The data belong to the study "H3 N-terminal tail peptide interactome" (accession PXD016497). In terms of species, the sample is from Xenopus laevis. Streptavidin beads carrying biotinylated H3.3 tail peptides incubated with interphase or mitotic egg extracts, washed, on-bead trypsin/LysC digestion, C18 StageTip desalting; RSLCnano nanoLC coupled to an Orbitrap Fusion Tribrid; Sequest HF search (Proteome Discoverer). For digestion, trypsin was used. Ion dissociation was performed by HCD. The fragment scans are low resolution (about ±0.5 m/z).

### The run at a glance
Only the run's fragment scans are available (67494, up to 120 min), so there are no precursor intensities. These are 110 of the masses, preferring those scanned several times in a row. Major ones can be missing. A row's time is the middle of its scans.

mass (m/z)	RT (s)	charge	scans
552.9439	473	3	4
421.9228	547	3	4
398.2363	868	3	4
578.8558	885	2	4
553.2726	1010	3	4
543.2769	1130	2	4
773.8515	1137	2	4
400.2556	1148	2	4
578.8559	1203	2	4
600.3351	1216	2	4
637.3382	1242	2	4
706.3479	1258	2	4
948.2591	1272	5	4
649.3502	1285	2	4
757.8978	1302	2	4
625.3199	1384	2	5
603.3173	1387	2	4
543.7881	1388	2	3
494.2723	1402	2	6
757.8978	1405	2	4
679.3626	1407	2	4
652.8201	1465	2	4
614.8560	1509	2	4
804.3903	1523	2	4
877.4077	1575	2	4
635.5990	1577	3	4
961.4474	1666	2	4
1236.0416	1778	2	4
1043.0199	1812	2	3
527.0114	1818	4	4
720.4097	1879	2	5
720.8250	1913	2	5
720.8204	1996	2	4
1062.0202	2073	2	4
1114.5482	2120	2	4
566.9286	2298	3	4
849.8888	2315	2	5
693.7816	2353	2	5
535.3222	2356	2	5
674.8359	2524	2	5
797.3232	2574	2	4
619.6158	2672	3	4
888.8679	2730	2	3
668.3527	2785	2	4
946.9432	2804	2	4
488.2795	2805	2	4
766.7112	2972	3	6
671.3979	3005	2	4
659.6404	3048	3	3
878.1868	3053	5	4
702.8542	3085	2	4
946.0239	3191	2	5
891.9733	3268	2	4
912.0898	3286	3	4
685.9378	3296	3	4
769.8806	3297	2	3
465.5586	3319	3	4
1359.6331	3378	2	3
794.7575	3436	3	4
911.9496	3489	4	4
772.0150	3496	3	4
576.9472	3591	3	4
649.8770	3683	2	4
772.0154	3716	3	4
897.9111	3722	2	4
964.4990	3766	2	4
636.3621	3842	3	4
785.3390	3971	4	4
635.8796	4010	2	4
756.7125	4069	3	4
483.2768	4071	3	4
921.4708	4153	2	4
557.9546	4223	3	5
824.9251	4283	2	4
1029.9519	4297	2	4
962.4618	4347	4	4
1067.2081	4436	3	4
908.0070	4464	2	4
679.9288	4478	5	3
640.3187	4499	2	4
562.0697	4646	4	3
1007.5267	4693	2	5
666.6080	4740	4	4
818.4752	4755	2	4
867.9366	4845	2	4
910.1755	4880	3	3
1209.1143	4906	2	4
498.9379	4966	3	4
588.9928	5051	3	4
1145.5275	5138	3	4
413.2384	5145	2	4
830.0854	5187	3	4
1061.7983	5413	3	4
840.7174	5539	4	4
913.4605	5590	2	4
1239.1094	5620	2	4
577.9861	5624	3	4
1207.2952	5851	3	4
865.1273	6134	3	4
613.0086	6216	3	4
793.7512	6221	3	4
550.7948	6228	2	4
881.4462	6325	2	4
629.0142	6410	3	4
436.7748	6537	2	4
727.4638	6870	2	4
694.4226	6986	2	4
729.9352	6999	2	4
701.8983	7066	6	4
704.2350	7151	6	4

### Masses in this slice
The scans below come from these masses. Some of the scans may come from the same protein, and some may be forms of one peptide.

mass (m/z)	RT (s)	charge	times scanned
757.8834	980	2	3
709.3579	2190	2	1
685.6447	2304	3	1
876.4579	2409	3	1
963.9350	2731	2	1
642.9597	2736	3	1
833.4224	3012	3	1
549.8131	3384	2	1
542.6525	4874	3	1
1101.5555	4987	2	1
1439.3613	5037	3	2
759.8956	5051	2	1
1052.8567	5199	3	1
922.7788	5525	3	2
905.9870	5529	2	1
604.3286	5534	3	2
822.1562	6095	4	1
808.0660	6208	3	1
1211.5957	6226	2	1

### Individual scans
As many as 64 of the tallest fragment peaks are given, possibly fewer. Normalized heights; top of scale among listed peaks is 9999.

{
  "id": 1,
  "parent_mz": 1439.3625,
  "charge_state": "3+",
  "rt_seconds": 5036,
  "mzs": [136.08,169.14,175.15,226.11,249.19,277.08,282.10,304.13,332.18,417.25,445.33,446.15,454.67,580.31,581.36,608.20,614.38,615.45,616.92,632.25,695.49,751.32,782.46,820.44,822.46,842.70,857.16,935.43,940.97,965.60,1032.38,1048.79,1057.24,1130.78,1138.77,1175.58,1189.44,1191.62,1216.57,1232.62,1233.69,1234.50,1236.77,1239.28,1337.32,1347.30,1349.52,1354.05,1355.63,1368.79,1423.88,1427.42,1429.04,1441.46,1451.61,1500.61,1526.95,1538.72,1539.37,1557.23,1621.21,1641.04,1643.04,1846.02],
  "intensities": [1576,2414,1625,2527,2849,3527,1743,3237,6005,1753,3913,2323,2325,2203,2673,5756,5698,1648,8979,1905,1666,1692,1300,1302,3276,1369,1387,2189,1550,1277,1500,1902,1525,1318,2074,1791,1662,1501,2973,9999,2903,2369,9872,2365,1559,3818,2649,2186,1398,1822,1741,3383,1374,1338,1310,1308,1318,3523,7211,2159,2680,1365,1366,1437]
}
Peak labels:
  175.15 y1
  614.38 y5
  751.32 y6
  822.46 y7
  935.43 y8
  1232.62 y11
  616.92 y11^2+
  1032.38 y19^2+
  1354.05 y24^2+
  1538.72 y28^2+
  1236.77 y34^3+
  277.08 b2
  445.33 b4
  608.20 b5
  249.19 a2
  580.31 a5
  417.25 a4 or b7^2+
  1347.30 y37^3+ or y12
  136.08 imm(Y)
  615.45 y5 13C
  1233.69 y11 13C
Sequence: IYPAYPQGSVYPQGSWVEETSANQSEVDPSILAHPNEVR as its M+1 isotope
Match confidence: 0.90

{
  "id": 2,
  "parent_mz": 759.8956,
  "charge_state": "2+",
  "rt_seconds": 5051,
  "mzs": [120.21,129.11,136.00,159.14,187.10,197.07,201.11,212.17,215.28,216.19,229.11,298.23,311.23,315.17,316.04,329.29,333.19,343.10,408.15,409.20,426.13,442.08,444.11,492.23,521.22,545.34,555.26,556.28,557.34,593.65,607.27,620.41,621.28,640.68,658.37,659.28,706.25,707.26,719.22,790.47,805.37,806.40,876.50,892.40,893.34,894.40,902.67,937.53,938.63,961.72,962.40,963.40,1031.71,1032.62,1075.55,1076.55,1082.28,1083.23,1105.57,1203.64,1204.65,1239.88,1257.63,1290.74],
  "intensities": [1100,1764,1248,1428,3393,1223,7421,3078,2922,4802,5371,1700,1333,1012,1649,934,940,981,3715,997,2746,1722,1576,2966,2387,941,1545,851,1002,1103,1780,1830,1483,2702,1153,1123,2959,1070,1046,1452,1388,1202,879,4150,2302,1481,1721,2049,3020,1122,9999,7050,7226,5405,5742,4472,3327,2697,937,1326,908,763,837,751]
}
Peak labels:
  408.15 y4
  521.22 y5
  620.41 y6
  790.47 y8
  962.40 y10
  1075.55 y11
  1203.64 y12
  1290.74 y13
  229.11 b2
  316.04 b3
  444.11 b4
  557.34 b5
  129.11 y1-H2O
  426.13 b4-H2O
  201.11 a2
  409.20 y4 13C
  963.40 y10 13C
  1076.55 y11 13C
  1204.65 y12 13C
Sequence: DLSQIGDAVVISCAK
Match confidence: 0.99

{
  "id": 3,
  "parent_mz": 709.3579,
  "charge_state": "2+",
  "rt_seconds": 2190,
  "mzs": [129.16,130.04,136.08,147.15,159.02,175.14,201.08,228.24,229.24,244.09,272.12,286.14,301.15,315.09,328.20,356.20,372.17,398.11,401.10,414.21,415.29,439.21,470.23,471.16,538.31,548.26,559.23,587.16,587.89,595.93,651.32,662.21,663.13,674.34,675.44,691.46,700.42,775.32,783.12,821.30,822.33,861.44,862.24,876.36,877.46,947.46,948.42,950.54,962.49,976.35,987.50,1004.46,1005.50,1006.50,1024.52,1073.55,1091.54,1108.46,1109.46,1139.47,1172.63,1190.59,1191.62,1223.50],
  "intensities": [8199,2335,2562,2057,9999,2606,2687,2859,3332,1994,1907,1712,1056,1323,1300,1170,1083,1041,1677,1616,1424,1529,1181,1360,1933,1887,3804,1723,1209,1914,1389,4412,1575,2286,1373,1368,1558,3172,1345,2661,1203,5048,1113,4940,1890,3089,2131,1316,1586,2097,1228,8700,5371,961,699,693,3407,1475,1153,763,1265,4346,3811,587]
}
Peak labels:
  147.15 y1
  548.26 y5
  662.21 y6
  775.32 y7
  876.36 y8
  947.46 y9
  1004.46 y10
  1190.59 y11
  595.93 y11^2+
  228.24 b3
  414.21 b4
  471.16 b5
  301.15 y3-H2O
  987.50 y10-NH3
  1172.63 y11-H2O
  129.16 b2 or y1-H2O
  700.42 parent-H2O^2+
  159.02 imm(W)
  663.13 y6 13C
  877.46 y8 13C
  948.42 y9 13C
  1005.50 y10 13C
  1191.62 y11 13C
Sequence: GAVWGATINNDATK
Match confidence: 0.99

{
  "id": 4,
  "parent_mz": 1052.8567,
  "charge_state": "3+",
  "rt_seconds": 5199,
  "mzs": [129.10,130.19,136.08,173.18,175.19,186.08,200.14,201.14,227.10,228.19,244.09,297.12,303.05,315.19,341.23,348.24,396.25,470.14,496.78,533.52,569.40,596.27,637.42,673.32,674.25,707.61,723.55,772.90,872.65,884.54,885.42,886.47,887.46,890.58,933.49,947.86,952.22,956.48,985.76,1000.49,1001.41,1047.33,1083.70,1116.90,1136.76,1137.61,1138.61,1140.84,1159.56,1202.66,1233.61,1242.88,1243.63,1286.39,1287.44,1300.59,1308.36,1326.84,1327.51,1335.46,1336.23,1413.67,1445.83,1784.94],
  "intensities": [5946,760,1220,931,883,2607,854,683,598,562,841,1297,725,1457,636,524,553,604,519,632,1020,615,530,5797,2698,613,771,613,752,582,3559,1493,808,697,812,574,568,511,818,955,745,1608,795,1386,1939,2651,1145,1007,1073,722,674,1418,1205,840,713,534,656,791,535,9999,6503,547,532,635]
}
Peak labels:
  175.19 y1
  673.32 y6
  885.42 y8
  1000.49 y9
  569.40 y10^2+
  1300.59 y11
  1413.67 y12
  707.61 y12^2+
  1286.39 y23^2+
  1335.46 y24^2+
  933.49 y25^3+
  303.05 b2
  1083.70 b10
  1445.83 b13
  723.55 b13^2+
  772.90 b14^2+
  872.65 b16^2+
  1136.76 b20^2+
  1242.88 b22^2+
  470.14 b4-H2O
  1233.61 b22-H2O^2+
  1137.61 y10 or y20^2+
  136.08 imm(Y)
  674.25 y6 13C
  886.47 y8 13C
  1001.41 y9 13C
Sequence: [Acetyl]-MEGKPGLQTVYQAVQALYHDPDPSGKER
Match confidence: 0.90

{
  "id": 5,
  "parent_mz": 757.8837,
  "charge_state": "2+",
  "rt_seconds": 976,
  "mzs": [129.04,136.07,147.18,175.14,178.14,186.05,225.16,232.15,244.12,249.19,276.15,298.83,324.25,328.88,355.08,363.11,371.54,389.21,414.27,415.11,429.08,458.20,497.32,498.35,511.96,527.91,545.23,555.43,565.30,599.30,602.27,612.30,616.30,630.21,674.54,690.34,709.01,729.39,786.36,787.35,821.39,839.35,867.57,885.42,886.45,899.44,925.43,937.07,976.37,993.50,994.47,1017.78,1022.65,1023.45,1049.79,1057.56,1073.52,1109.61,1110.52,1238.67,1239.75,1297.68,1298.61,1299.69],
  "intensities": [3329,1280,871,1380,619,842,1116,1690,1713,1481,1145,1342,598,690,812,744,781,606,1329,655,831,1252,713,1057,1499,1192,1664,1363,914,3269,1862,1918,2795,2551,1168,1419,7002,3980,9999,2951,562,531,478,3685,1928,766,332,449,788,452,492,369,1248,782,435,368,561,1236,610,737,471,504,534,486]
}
Peak labels:
  175.14 y1
  232.15 y2
  458.20 y4
  545.23 y5
  616.30 y6
  786.36 y8
  885.42 y9
  1022.65 y10
  511.96 y10^2+
  1109.61 y11
  555.43 y11^2+
  1238.67 y12
  630.21 b5
  899.44 b8
  1057.56 b10
  599.30 y6-NH3
  867.57 y9-H2O
  612.30 b5-H2O
  249.19 a2
  602.27 a5
  729.39 y7 or b6
  136.07 imm(Y)
  787.35 y8 13C
  886.45 y9 13C
  1023.45 y10 13C
  1110.52 y11 13C
  1239.75 y12 13C
Sequence: IYESHVGIASPEGR
Match confidence: 0.99

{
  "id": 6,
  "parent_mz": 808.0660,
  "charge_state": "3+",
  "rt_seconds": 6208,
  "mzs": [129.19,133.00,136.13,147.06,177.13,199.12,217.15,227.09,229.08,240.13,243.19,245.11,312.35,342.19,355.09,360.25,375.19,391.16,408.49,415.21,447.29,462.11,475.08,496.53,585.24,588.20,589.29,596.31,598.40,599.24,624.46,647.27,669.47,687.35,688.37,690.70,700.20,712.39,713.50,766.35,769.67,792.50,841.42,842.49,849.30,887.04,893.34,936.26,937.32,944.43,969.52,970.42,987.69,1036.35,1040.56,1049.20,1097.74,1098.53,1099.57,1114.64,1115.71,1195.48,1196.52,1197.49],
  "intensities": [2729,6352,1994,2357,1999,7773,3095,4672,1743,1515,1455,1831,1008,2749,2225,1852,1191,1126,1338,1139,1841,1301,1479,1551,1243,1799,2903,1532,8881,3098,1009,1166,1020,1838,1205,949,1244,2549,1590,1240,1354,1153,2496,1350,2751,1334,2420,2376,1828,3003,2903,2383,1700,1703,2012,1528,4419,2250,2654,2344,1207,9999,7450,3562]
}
Peak labels:
  147.06 y1
  712.39 y6
  841.42 y7
  969.52 y8
  1098.53 y9
  1195.48 y10
  598.40 y10^2+
  245.11 b2
  360.25 b3
  588.20 b5
  687.35 b6
  944.43 b8
  1114.64 b10
  243.19 y2-NH3
  227.09 b2-H2O
  217.15 a2
  342.19 b3-H2O or y3-NH3
  136.13 imm(Y)
  842.49 y7 13C
  1115.71 b10 13C
  1196.52 y10 13C
Sequence: LMDLDVEQLGIPEQEYSCVIK
Match confidence: 0.99

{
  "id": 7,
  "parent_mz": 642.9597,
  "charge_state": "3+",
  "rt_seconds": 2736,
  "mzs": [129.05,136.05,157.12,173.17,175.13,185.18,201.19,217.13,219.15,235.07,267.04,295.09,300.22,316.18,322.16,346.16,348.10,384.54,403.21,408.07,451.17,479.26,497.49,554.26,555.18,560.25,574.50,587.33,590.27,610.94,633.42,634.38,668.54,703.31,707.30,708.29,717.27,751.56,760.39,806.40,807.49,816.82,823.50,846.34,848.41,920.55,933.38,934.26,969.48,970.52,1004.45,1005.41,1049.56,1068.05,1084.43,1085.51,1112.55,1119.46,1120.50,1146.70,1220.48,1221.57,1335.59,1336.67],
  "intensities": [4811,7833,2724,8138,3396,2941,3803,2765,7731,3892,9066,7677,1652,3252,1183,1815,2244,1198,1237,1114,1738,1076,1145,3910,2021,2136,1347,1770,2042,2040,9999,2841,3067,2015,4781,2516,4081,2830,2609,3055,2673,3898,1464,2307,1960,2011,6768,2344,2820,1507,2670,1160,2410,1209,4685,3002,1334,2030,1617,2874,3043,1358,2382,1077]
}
Peak labels:
  175.13 y1
  554.26 y5
  717.27 y6
  846.34 y7
  933.38 y8
  1004.45 y9
  1119.46 y10
  560.25 y10^2+
  1220.48 y11
  610.94 y11^2+
  1335.59 y12
  668.54 y12^2+
  760.39 y14^2+
  816.82 y15^2+
  295.09 b2
  408.07 b3
  707.30 b6
  157.12 y1-H2O
  267.04 a2
  451.17 a4
  479.26 b4 or y4-H2O
  136.05 imm(Y)
  708.29 b6 13C
  934.26 y8 13C
  1005.41 y9 13C
  1120.50 y10 13C
  1221.57 y11 13C
  1336.67 y12 13C
Sequence: YMIALDTDASEYGGHQR
Match confidence: 0.99

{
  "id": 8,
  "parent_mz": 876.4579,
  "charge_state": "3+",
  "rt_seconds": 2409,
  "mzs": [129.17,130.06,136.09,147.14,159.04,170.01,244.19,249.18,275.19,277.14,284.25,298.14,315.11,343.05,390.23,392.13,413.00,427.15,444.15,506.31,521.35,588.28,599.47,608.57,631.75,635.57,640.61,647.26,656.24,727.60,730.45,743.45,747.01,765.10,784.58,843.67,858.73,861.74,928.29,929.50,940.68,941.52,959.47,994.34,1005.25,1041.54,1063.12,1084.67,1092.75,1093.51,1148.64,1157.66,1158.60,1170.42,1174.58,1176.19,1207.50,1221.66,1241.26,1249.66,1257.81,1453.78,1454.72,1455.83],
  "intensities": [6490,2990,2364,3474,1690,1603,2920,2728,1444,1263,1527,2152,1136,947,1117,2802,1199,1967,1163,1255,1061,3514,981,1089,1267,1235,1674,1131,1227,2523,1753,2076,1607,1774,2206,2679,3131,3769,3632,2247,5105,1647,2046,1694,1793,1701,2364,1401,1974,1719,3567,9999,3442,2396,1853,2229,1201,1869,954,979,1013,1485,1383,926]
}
Peak labels:
  147.14 y1
  275.19 y2
  647.26 y6
  928.29 y9
  1041.54 y10
  521.35 y10^2+
  1170.42 y11
  1453.78 y13
  727.60 y13^2+
  940.68 y17^2+
  277.14 b2
  392.13 b3
  1084.67 b19^2+
  129.17 y1-H2O
  249.18 a2
  136.09 imm(Y)
  159.04 imm(W)
  1454.72 y13 13C
Sequence: IYDLNKPEAEPWEISGHTSAIKK as its M+1 isotope
Match confidence: 0.75
Other contenders: IYDLN[Deamidated]KPEAEPWEISGHTSAIKK [0.20]

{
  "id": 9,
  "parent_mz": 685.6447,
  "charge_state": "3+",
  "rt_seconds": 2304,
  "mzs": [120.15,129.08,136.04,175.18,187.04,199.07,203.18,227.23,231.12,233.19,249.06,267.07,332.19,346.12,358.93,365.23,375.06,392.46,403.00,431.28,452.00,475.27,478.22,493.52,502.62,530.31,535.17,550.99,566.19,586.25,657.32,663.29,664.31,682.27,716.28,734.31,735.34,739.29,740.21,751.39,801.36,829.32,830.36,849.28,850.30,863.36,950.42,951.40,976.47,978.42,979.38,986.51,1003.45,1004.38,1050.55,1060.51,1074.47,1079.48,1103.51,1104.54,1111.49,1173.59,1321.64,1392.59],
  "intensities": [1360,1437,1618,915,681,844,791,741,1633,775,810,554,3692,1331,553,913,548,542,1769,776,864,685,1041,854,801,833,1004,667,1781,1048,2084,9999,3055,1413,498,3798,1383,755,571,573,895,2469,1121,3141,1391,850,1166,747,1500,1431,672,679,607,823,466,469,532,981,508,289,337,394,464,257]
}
Peak labels:
  175.18 y1
  566.19 y4
  663.29 y5
  332.19 y5^2+
  734.31 y6
  849.28 y7
  978.42 y8
  1079.48 y9
  365.23 b3
  682.27 b6
  829.32 b7
  976.47 b8
  1321.64 b11
  1392.59 b12
  716.28 y6-H2O
  535.17 b5-H2O
  1060.51 b9-NH3
  530.31 b9-H2O^2+
  801.36 a7
  120.15 imm(F)
  136.04 imm(Y)
  664.31 y5 13C
  735.34 y6 13C
  830.36 b7 13C
  850.30 y7 13C
  979.38 y8 13C
Sequence: INHSTEFFTEDAPYNNR
Match confidence: 0.99

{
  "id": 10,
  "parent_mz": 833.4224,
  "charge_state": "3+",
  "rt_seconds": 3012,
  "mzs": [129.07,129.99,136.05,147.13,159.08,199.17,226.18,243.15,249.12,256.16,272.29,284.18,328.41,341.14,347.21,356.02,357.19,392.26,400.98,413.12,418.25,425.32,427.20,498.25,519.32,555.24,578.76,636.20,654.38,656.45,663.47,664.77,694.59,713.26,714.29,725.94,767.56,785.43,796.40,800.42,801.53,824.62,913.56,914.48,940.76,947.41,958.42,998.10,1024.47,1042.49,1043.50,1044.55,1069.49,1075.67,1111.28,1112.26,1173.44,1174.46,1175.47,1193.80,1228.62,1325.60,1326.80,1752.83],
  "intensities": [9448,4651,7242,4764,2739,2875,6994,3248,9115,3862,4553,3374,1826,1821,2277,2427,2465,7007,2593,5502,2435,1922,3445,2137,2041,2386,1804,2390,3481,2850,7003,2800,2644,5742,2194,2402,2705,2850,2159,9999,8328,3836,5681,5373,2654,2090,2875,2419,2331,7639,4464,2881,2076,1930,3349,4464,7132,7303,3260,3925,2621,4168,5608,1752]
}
Peak labels:
  147.13 y1
  418.25 y4
  519.32 y5
  656.45 y6
  713.26 y7
  357.19 y7^2+
  800.42 y8
  400.98 y8^2+
  913.56 y9
  1042.49 y10
  1228.62 y11
  1325.60 y12
  663.47 y12^2+
  940.76 y17^2+
  392.26 b3
  1173.44 b10
  636.20 b11^2+
  694.59 b18^3+
  129.07 y1-H2O
  1024.47 y10-H2O
  1075.67 b19-H2O^2+
  249.12 a2
  1111.28 y20^2+ or b20-H2O^2+
  136.05 imm(Y)
  159.08 imm(W)
  714.29 y7 13C
  1043.50 y10 13C
Sequence: IYDLNKPEAEPWEISGHTSAIK
Match confidence: 0.99

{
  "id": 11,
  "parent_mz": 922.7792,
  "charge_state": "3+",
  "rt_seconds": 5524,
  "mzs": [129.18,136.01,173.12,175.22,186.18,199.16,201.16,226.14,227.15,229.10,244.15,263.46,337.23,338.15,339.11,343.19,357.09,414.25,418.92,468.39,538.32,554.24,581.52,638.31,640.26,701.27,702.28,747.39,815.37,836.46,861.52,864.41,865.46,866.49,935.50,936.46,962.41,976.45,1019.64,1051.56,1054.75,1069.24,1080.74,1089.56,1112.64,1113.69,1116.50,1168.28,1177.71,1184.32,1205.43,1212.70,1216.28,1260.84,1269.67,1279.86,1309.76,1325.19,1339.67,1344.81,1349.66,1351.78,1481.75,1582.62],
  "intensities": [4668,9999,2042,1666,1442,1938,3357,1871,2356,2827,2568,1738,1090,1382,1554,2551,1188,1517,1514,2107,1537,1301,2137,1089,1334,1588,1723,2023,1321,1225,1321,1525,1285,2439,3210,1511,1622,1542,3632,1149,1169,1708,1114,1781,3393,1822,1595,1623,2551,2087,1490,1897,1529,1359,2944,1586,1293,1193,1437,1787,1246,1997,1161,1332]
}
Peak labels:
  175.22 y1
  338.15 y2
  538.32 y4
  1116.50 y9
  1344.81 y11
  1481.75 y12
  1582.62 y13
  962.41 y16^2+
  1019.64 y17^2+
  1069.24 y18^2+
  1112.64 y19^2+
  1212.70 y21^2+
  1269.67 y22^2+
  229.10 b2
  343.19 b3
  414.25 b4
  1168.28 y20-H2O^2+
  1260.84 y22-H2O^2+
  201.16 a2
  815.37 a8
  136.01 imm(Y)
Sequence: VENAESVNIDLTHDIQSFTDTVYR
Match confidence: 0.99

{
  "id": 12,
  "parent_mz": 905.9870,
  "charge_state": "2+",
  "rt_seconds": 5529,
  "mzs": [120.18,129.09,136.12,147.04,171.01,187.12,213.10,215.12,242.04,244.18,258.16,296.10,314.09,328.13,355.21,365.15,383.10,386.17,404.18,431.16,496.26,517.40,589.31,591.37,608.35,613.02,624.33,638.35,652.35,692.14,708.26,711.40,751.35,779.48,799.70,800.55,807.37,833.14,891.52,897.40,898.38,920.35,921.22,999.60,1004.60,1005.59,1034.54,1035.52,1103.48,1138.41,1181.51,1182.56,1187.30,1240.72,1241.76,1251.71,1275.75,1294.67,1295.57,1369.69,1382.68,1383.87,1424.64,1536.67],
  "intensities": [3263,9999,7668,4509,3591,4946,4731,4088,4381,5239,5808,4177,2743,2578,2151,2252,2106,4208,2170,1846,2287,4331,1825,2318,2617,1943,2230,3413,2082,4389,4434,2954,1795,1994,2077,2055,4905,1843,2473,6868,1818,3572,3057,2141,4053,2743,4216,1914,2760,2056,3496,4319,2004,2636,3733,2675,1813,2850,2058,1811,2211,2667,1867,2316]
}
Peak labels:
  147.04 y1
  404.18 y3
  517.40 y4
  891.52 y7
  1004.60 y8
  1103.48 y9
  1240.72 y10
  1369.69 y11
  213.10 b2
  314.09 b3
  708.26 b6
  807.37 b7
  920.35 b8
  1034.54 b9
  1181.51 b10
  591.37 b10^2+
  1294.67 b11
  1536.67 b13
  833.14 b14^2+
  129.09 y1-H2O
  258.16 y2-NH3
  386.17 y3-H2O
  296.10 b3-H2O
  120.18 imm(F)
  1005.59 y8 13C
  1035.52 b9 13C
  1295.57 b11 13C
Sequence: [Acetyl]-AVTQEHVLNFLLEQK
Match confidence: 0.99

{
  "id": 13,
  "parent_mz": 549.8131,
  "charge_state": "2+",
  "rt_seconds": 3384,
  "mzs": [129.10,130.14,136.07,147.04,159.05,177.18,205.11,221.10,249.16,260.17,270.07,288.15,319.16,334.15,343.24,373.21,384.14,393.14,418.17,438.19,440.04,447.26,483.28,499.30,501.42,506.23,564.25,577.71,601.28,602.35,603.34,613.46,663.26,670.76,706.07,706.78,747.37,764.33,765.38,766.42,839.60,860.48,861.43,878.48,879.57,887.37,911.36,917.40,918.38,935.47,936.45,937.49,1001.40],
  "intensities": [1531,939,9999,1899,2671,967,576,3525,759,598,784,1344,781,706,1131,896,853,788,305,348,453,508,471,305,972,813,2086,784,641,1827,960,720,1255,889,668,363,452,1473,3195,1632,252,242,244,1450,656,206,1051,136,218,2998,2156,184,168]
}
Peak labels:
  147.04 y1
  260.17 y2
  373.21 y3
  501.42 y4
  602.35 y5
  765.38 y6
  878.48 y7
  935.47 y8
  221.10 b2
  334.15 b3
  129.10 y1-H2O
  483.28 y4-H2O
  747.37 y6-H2O
  860.48 y7-H2O
  861.43 y7-NH3
  917.40 y8-H2O
  918.38 y8-NH3
  603.34 y5 13C
  766.42 y6 13C
  879.57 y7 13C
  936.45 y8 13C
Sequence: YGLYTQLLK
Match confidence: 0.99

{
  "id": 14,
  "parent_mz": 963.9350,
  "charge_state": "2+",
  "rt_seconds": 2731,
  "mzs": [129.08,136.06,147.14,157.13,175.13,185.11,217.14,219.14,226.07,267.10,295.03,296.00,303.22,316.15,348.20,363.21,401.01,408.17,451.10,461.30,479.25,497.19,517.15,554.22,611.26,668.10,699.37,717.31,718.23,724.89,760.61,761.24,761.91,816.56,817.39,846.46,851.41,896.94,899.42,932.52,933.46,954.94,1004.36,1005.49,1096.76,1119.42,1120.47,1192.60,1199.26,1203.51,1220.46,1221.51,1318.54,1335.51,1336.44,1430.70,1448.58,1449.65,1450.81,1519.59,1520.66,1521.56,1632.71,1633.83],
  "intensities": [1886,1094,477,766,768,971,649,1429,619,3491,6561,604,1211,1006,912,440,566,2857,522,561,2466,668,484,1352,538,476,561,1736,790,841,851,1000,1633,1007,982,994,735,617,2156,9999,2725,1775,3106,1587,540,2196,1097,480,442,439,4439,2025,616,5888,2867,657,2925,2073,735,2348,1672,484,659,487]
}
Same neutral mass as scan 7, in a different charge state and at about the same time. Shared peaks include that scan's y7, y9, y10, y11, y11^2+, y12, y12^2+ and y14^2+.
Peak labels:
  175.13 y1
  303.22 y2
  497.19 y4
  554.22 y5
  717.31 y6
  846.46 y7
  1004.36 y9
  1119.42 y10
  1220.46 y11
  611.26 y11^2+
  1335.51 y12
  668.10 y12^2+
  1448.58 y13
  724.89 y13^2+
  1519.59 y14
  760.61 y14^2+
  1632.71 y15
  295.03 b2
  408.17 b3
  479.25 b4
  157.13 y1-H2O
  699.37 y6-H2O
  1203.51 y11-NH3
  1318.54 y12-NH3
  461.30 b4-H2O
  1192.60 b11-H2O
  267.10 a2
  451.10 a4
  954.94 parent-H2O^2+
  718.23 y6 13C
  1005.49 y9 13C
  1120.47 y10 13C
  1221.51 y11 13C
  1336.44 y12 13C
  1449.65 y13 13C
  1520.66 y14 13C
  1633.83 y15 13C
Sequence: YMIALDTDASEYGGHQR
Match confidence: 0.99

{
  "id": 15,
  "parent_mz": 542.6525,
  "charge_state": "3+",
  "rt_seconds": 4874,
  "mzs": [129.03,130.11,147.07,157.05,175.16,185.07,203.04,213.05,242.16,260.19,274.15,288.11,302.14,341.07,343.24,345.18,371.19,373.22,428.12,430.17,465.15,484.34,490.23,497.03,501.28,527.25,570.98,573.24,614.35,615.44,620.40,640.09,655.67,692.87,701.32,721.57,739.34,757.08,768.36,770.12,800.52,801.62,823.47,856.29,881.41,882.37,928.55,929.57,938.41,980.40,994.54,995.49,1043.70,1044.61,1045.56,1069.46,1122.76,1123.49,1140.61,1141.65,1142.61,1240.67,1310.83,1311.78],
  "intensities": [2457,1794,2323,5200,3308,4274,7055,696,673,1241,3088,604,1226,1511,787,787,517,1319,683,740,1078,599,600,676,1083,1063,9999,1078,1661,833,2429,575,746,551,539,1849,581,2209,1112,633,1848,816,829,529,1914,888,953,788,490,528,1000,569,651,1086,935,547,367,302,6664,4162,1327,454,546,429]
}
Peak labels:
  147.07 y1
  260.19 y2
  373.22 y3
  501.28 y4
  614.35 y5
  800.52 y6
  928.55 y7
  465.15 y7^2+
  1043.70 y8
  1140.61 y9
  570.98 y9^2+
  620.40 y10^2+
  1310.83 y11
  721.57 y12^2+
  757.08 y13^2+
  185.07 b2
  129.03 y1-H2O
  242.16 y2-H2O
  484.34 y4-NH3
  994.54 b9-H2O
  157.05 a2
  288.11 a3
  615.44 y5 13C
  801.62 y6 13C
  1141.65 y9 13C
  1311.78 y11 13C
Sequence: LAMAVPDKWIQILK
Match confidence: 0.99

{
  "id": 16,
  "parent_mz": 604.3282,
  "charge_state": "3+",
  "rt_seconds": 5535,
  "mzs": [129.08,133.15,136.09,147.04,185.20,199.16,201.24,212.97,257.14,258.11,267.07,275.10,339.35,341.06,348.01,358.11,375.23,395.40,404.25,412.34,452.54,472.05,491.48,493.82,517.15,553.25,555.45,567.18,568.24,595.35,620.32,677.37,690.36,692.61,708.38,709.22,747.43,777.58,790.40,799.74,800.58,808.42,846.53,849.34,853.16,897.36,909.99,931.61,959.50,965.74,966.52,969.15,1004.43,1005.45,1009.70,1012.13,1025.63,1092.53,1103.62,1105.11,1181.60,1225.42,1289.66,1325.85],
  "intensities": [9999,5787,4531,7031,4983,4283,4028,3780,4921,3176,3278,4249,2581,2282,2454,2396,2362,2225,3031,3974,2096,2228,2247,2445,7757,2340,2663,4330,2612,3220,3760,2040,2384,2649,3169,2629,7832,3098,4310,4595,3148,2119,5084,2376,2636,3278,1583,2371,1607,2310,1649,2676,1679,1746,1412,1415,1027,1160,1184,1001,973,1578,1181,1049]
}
Same neutral mass as scan 12, at another charge and at about the same time. Recurring here: that scan's b2, b6, b10, y1, y4, y8 and y9.
Peak labels:
  147.04 y1
  275.10 y2
  517.15 y4
  777.58 y6
  1004.43 y8
  1103.62 y9
  799.74 y13^2+
  849.34 y14^2+
  212.97 b2
  708.38 b6
  1181.60 b10
  129.08 y1-H2O
  257.14 y2-H2O
  553.25 b5-H2O
  690.36 b6-H2O
  395.40 b7-H2O^2+
  185.20 a2
  404.25 y3 or b7^2+
Sequence: [Acetyl]-AVTQEHVLNFLLEQK
Match confidence: 0.99

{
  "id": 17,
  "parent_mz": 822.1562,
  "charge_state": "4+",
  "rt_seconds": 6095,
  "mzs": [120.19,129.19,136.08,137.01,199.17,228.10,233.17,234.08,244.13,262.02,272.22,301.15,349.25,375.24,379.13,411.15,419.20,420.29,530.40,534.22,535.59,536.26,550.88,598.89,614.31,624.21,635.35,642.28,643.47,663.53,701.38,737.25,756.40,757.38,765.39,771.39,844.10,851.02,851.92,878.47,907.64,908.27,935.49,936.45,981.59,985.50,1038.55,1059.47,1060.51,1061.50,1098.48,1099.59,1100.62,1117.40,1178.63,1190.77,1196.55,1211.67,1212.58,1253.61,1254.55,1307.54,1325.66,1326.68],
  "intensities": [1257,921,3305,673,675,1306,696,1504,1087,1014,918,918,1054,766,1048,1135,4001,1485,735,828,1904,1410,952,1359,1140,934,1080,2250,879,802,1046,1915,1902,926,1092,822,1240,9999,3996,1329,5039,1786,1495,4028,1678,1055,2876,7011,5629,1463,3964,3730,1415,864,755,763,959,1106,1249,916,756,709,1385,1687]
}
Peak labels:
  272.22 y2
  419.20 y3
  534.22 y4
  1059.47 y8
  530.40 y8^2+
  1196.55 y9
  598.89 y9^2+
  1253.61 y10
  765.39 y12^2+
  851.02 y14^2+
  907.64 y15^2+
  233.17 b4^2+
  635.35 b6
  375.24 b8^2+
  878.47 b9
  935.49 b10
  1098.48 b11
  1211.67 b12
  1325.66 b13
  663.53 b13^2+
  1178.63 y9-H2O
  1307.54 b13-H2O
  199.17 a2
  120.19 imm(F)
  136.08 imm(Y)
  420.29 y3 13C
  1060.51 y8 13C
  1254.55 y10 13C
Sequence: LITHGLGGEGYLNFIGNEFGHPEWLDFPR
Match confidence: 0.99

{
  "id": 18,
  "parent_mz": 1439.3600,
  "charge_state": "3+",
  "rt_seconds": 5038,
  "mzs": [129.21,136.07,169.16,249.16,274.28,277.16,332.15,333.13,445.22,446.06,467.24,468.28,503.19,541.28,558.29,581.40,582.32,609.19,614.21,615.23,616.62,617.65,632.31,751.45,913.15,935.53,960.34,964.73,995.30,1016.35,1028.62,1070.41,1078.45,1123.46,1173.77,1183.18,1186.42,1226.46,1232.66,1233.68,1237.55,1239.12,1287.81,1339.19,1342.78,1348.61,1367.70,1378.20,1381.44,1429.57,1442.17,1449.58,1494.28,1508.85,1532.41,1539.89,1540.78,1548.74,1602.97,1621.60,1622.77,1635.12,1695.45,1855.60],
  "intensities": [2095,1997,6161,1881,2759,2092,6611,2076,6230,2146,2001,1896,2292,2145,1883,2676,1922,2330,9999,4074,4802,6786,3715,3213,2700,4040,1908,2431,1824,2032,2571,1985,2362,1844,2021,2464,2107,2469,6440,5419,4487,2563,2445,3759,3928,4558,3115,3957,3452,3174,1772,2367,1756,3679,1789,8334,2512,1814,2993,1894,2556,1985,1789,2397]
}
Peak labels:
  274.28 y2
  614.21 y5
  751.45 y6
  935.53 y8
  1232.66 y11
  277.16 b2
  445.22 b4
  249.16 a2
  136.07 imm(Y)
  446.06 b4 13C
  615.23 y5 13C
  1233.68 y11 13C
Sequence: IYPAYPQGSVYPQGSWVEETSANQSEVDPSILAHPNEVR as its M+1 isotope
Match confidence: 0.60

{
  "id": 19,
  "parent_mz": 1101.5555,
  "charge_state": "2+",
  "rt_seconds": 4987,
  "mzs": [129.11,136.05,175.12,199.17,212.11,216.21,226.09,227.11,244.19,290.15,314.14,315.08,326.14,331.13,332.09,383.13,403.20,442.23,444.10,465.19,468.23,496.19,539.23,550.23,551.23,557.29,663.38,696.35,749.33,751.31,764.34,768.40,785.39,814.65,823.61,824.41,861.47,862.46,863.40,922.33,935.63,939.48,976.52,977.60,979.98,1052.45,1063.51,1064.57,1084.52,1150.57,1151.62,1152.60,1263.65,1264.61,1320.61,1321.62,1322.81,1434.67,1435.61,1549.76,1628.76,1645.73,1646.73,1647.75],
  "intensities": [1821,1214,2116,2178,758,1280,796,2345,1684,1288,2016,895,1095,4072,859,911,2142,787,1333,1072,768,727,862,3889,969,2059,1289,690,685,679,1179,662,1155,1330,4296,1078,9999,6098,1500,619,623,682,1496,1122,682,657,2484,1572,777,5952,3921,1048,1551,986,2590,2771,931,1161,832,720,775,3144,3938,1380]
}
Peak labels:
  175.12 y1
  290.15 y2
  403.20 y3
  550.23 y4
  663.38 y5
  764.34 y6
  861.47 y7
  976.52 y8
  1063.51 y9
  1150.57 y10
  1263.65 y11
  1320.61 y12
  1434.67 y13
  1645.73 y15
  823.61 y15^2+
  227.11 b2
  314.14 b3
  442.23 b4
  557.29 b5
  768.40 b7
  939.48 b9
  1052.45 b10
  1628.76 y15-NH3
  539.23 b5-H2O
  751.31 b7-NH3
  922.33 b9-NH3
  199.17 a2
  551.23 y4 13C
  862.46 y7 13C
  977.60 y8 13C
  1064.57 y9 13C
  1151.62 y10 13C
  1264.61 y11 13C
  1435.61 y13 13C
  1646.73 y15 13C
Sequence: LLSQDPNNGLSSDPTLFLDR
Match confidence: 0.99

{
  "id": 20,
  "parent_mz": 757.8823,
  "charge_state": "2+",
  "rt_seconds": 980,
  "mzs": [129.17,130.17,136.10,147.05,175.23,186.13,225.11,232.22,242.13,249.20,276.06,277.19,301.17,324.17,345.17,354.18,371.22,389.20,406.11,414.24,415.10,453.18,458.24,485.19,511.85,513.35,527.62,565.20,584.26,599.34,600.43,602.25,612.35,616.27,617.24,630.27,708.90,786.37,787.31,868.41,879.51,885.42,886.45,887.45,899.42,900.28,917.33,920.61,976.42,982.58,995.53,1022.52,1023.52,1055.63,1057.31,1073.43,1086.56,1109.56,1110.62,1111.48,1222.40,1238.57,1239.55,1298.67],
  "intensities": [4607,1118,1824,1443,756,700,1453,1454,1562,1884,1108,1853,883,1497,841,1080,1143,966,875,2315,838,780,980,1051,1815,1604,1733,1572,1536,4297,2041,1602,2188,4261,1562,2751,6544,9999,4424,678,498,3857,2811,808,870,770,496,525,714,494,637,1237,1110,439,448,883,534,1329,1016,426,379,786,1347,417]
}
The same precursor as scan 5 and at about the same time. The peaks in common include that scan's y4, y6, y8, y9, y10, y10^2+, y11 and y12.
Peak labels:
  175.23 y1
  232.22 y2
  458.24 y4
  616.27 y6
  786.37 y8
  885.42 y9
  1022.52 y10
  511.85 y10^2+
  1109.56 y11
  1238.57 y12
  277.19 b2
  406.11 b3
  630.27 b5
  899.42 b8
  599.34 y6-NH3
  868.41 y9-NH3
  389.20 b3-NH3
  612.35 b5-H2O
  249.20 a2
  602.25 a5
  136.10 imm(Y)
  600.43 y6-NH3 13C
  617.24 y6 13C
  787.31 y8 13C
  886.45 y9 13C
  1110.62 y11 13C
Sequence: IYESHVGIASPEGR
Match confidence: 0.99

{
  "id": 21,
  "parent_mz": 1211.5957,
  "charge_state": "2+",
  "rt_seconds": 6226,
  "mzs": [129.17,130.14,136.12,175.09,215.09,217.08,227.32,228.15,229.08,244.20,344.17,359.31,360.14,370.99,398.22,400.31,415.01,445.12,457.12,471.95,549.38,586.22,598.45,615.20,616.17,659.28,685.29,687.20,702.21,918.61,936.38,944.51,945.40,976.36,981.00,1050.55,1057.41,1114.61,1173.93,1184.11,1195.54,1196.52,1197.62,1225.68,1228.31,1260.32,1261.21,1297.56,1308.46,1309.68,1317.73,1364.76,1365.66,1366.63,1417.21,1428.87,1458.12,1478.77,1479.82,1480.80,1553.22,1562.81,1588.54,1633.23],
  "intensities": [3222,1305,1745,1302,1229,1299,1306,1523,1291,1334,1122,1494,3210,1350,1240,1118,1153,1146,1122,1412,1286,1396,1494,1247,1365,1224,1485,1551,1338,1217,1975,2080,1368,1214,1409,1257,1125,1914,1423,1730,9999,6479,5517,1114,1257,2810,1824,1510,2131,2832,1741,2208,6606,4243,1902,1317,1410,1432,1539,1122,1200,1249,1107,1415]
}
Same neutral mass as scan 6, at another charge and at about the same time. Shared peaks include scan 6's b3, b6, b8, b10, y10 and y10^2+.
Peak labels:
  359.31 y3
  549.38 y5
  1195.54 y10
  598.45 y10^2+
  1308.46 y11
  1365.66 y12
  1478.77 y13
  360.14 b3
  687.20 b6
  944.51 b8
  1057.41 b9
  1114.61 b10
  129.17 y1-H2O
  217.08 a2
  659.28 a6
  445.12 a4 or y4-NH3
  136.12 imm(Y)
  945.40 b8 13C
  1196.52 y10 13C
  1366.63 y12 13C
  1479.82 y13 13C
Sequence: LMDLDVEQLGIPEQEYSCVIK
Match confidence: 0.90

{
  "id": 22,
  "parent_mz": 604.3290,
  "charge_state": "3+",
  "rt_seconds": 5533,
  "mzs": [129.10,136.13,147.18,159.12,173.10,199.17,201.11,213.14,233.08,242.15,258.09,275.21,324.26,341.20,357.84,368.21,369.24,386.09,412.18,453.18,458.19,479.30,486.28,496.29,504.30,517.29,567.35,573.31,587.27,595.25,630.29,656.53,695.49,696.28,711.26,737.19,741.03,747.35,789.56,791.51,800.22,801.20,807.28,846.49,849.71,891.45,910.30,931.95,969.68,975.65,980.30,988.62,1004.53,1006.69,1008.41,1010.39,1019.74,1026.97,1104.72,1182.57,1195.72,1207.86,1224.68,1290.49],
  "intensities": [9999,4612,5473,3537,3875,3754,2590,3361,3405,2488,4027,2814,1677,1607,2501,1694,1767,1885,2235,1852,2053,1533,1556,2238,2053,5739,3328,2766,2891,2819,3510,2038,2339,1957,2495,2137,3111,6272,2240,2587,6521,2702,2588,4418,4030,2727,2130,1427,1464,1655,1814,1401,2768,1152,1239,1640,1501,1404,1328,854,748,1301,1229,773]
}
Same precursor as scan 16 and at about the same time. Shared peaks include that scan's b2, y1, y2, y4, y8, y13^2+ and y14^2+.
Peak labels:
  147.18 y1
  275.21 y2
  517.29 y4
  630.29 y5
  891.45 y7
  1004.53 y8
  800.22 y13^2+
  849.71 y14^2+
  213.14 b2
  807.28 b7
  129.10 y1-H2O
  258.09 y2-NH3
  695.49 b12-H2O^2+
Sequence: [Acetyl]-AVTQEHVLNFLLEQK
Match confidence: 0.99

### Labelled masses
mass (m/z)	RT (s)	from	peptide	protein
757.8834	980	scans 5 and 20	IYESHVGIASPEGR	gbe1.L
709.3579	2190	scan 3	GAVWGATINNDATK	Serine-threonine kinase receptor-associated protein (A0A974HS18)
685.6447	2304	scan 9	INHSTEFFTEDAPYNNR	gbe1.L
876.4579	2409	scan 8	IYDLNKPEAEPWEISGHTSAIKK as its M+1 isotope (uncertain)	Serine-threonine kinase receptor-associated protein (A0A974HS18)
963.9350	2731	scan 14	YMIALDTDASEYGGHQR	gbe1.L
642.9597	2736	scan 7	YMIALDTDASEYGGHQR	gbe1.L
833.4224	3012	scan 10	IYDLNKPEAEPWEISGHTSAIK	Serine-threonine kinase receptor-associated protein (A0A974HS18)
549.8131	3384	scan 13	YGLYTQLLK	gbe1.L
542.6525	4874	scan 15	LAMAVPDKWIQILK	gbe1.L
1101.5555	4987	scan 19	LLSQDPNNGLSSDPTLFLDR	Transportin-3 (A0A974D8I7)
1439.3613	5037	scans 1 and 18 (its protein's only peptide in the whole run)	IYPAYPQGSVYPQGSWVEETSANQSEVDPSILAHPNEVR as its M+1 isotope	otud4.S (rests on one peptide)
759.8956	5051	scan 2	DLSQIGDAVVISCAK	pcna
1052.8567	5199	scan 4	[Acetyl]-MEGKPGLQTVYQAVQALYHDPDPSGKER	Transportin-3 (A0A974D8I7)
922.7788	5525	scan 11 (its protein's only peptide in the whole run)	VENAESVNIDLTHDIQSFTDTVYR	papolg.L (rests on one peptide)
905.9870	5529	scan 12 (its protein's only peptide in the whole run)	[Acetyl]-AVTQEHVLNFLLEQK	sowaha.S (rests on one peptide)
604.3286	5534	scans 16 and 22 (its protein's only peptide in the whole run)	[Acetyl]-AVTQEHVLNFLLEQK	sowaha.S (rests on one peptide)
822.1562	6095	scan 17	LITHGLGGEGYLNFIGNEFGHPEWLDFPR	gbe1.L
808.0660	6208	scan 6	LMDLDVEQLGIPEQEYSCVIK	pcna
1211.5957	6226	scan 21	LMDLDVEQLGIPEQEYSCVIK	pcna

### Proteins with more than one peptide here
- Scans 2, 6 and 21: 2 peptides of Proliferating cell nuclear antigen (pcna, P18248). These scans cover residues 118-138 and 150-164 of its 261 residues.
- Scans 3, 8 and 10: 3 peptides of Serine-threonine kinase receptor-associated protein (XELAEV_18016577mg, A0A974HS18). These scans cover residues 101-114 and 167-189 of its 370 residues.
- Scans 4 and 19: 2 peptides of Transportin-3 (XELAEV_18020868mg, A0A974D8I7). These scans cover residues 148-175 and 741-760 of its 1069 residues.
- Scans 5, 7, 9, 13, 14, 15, 17 and 20: 6 peptides of 1,4-alpha-glucan-branching enzyme (gbe1.L, Q6DFJ1). These scans cover residues 36-44, 186-199, 422-435, 512-540 and 633-666 of its 688 residues.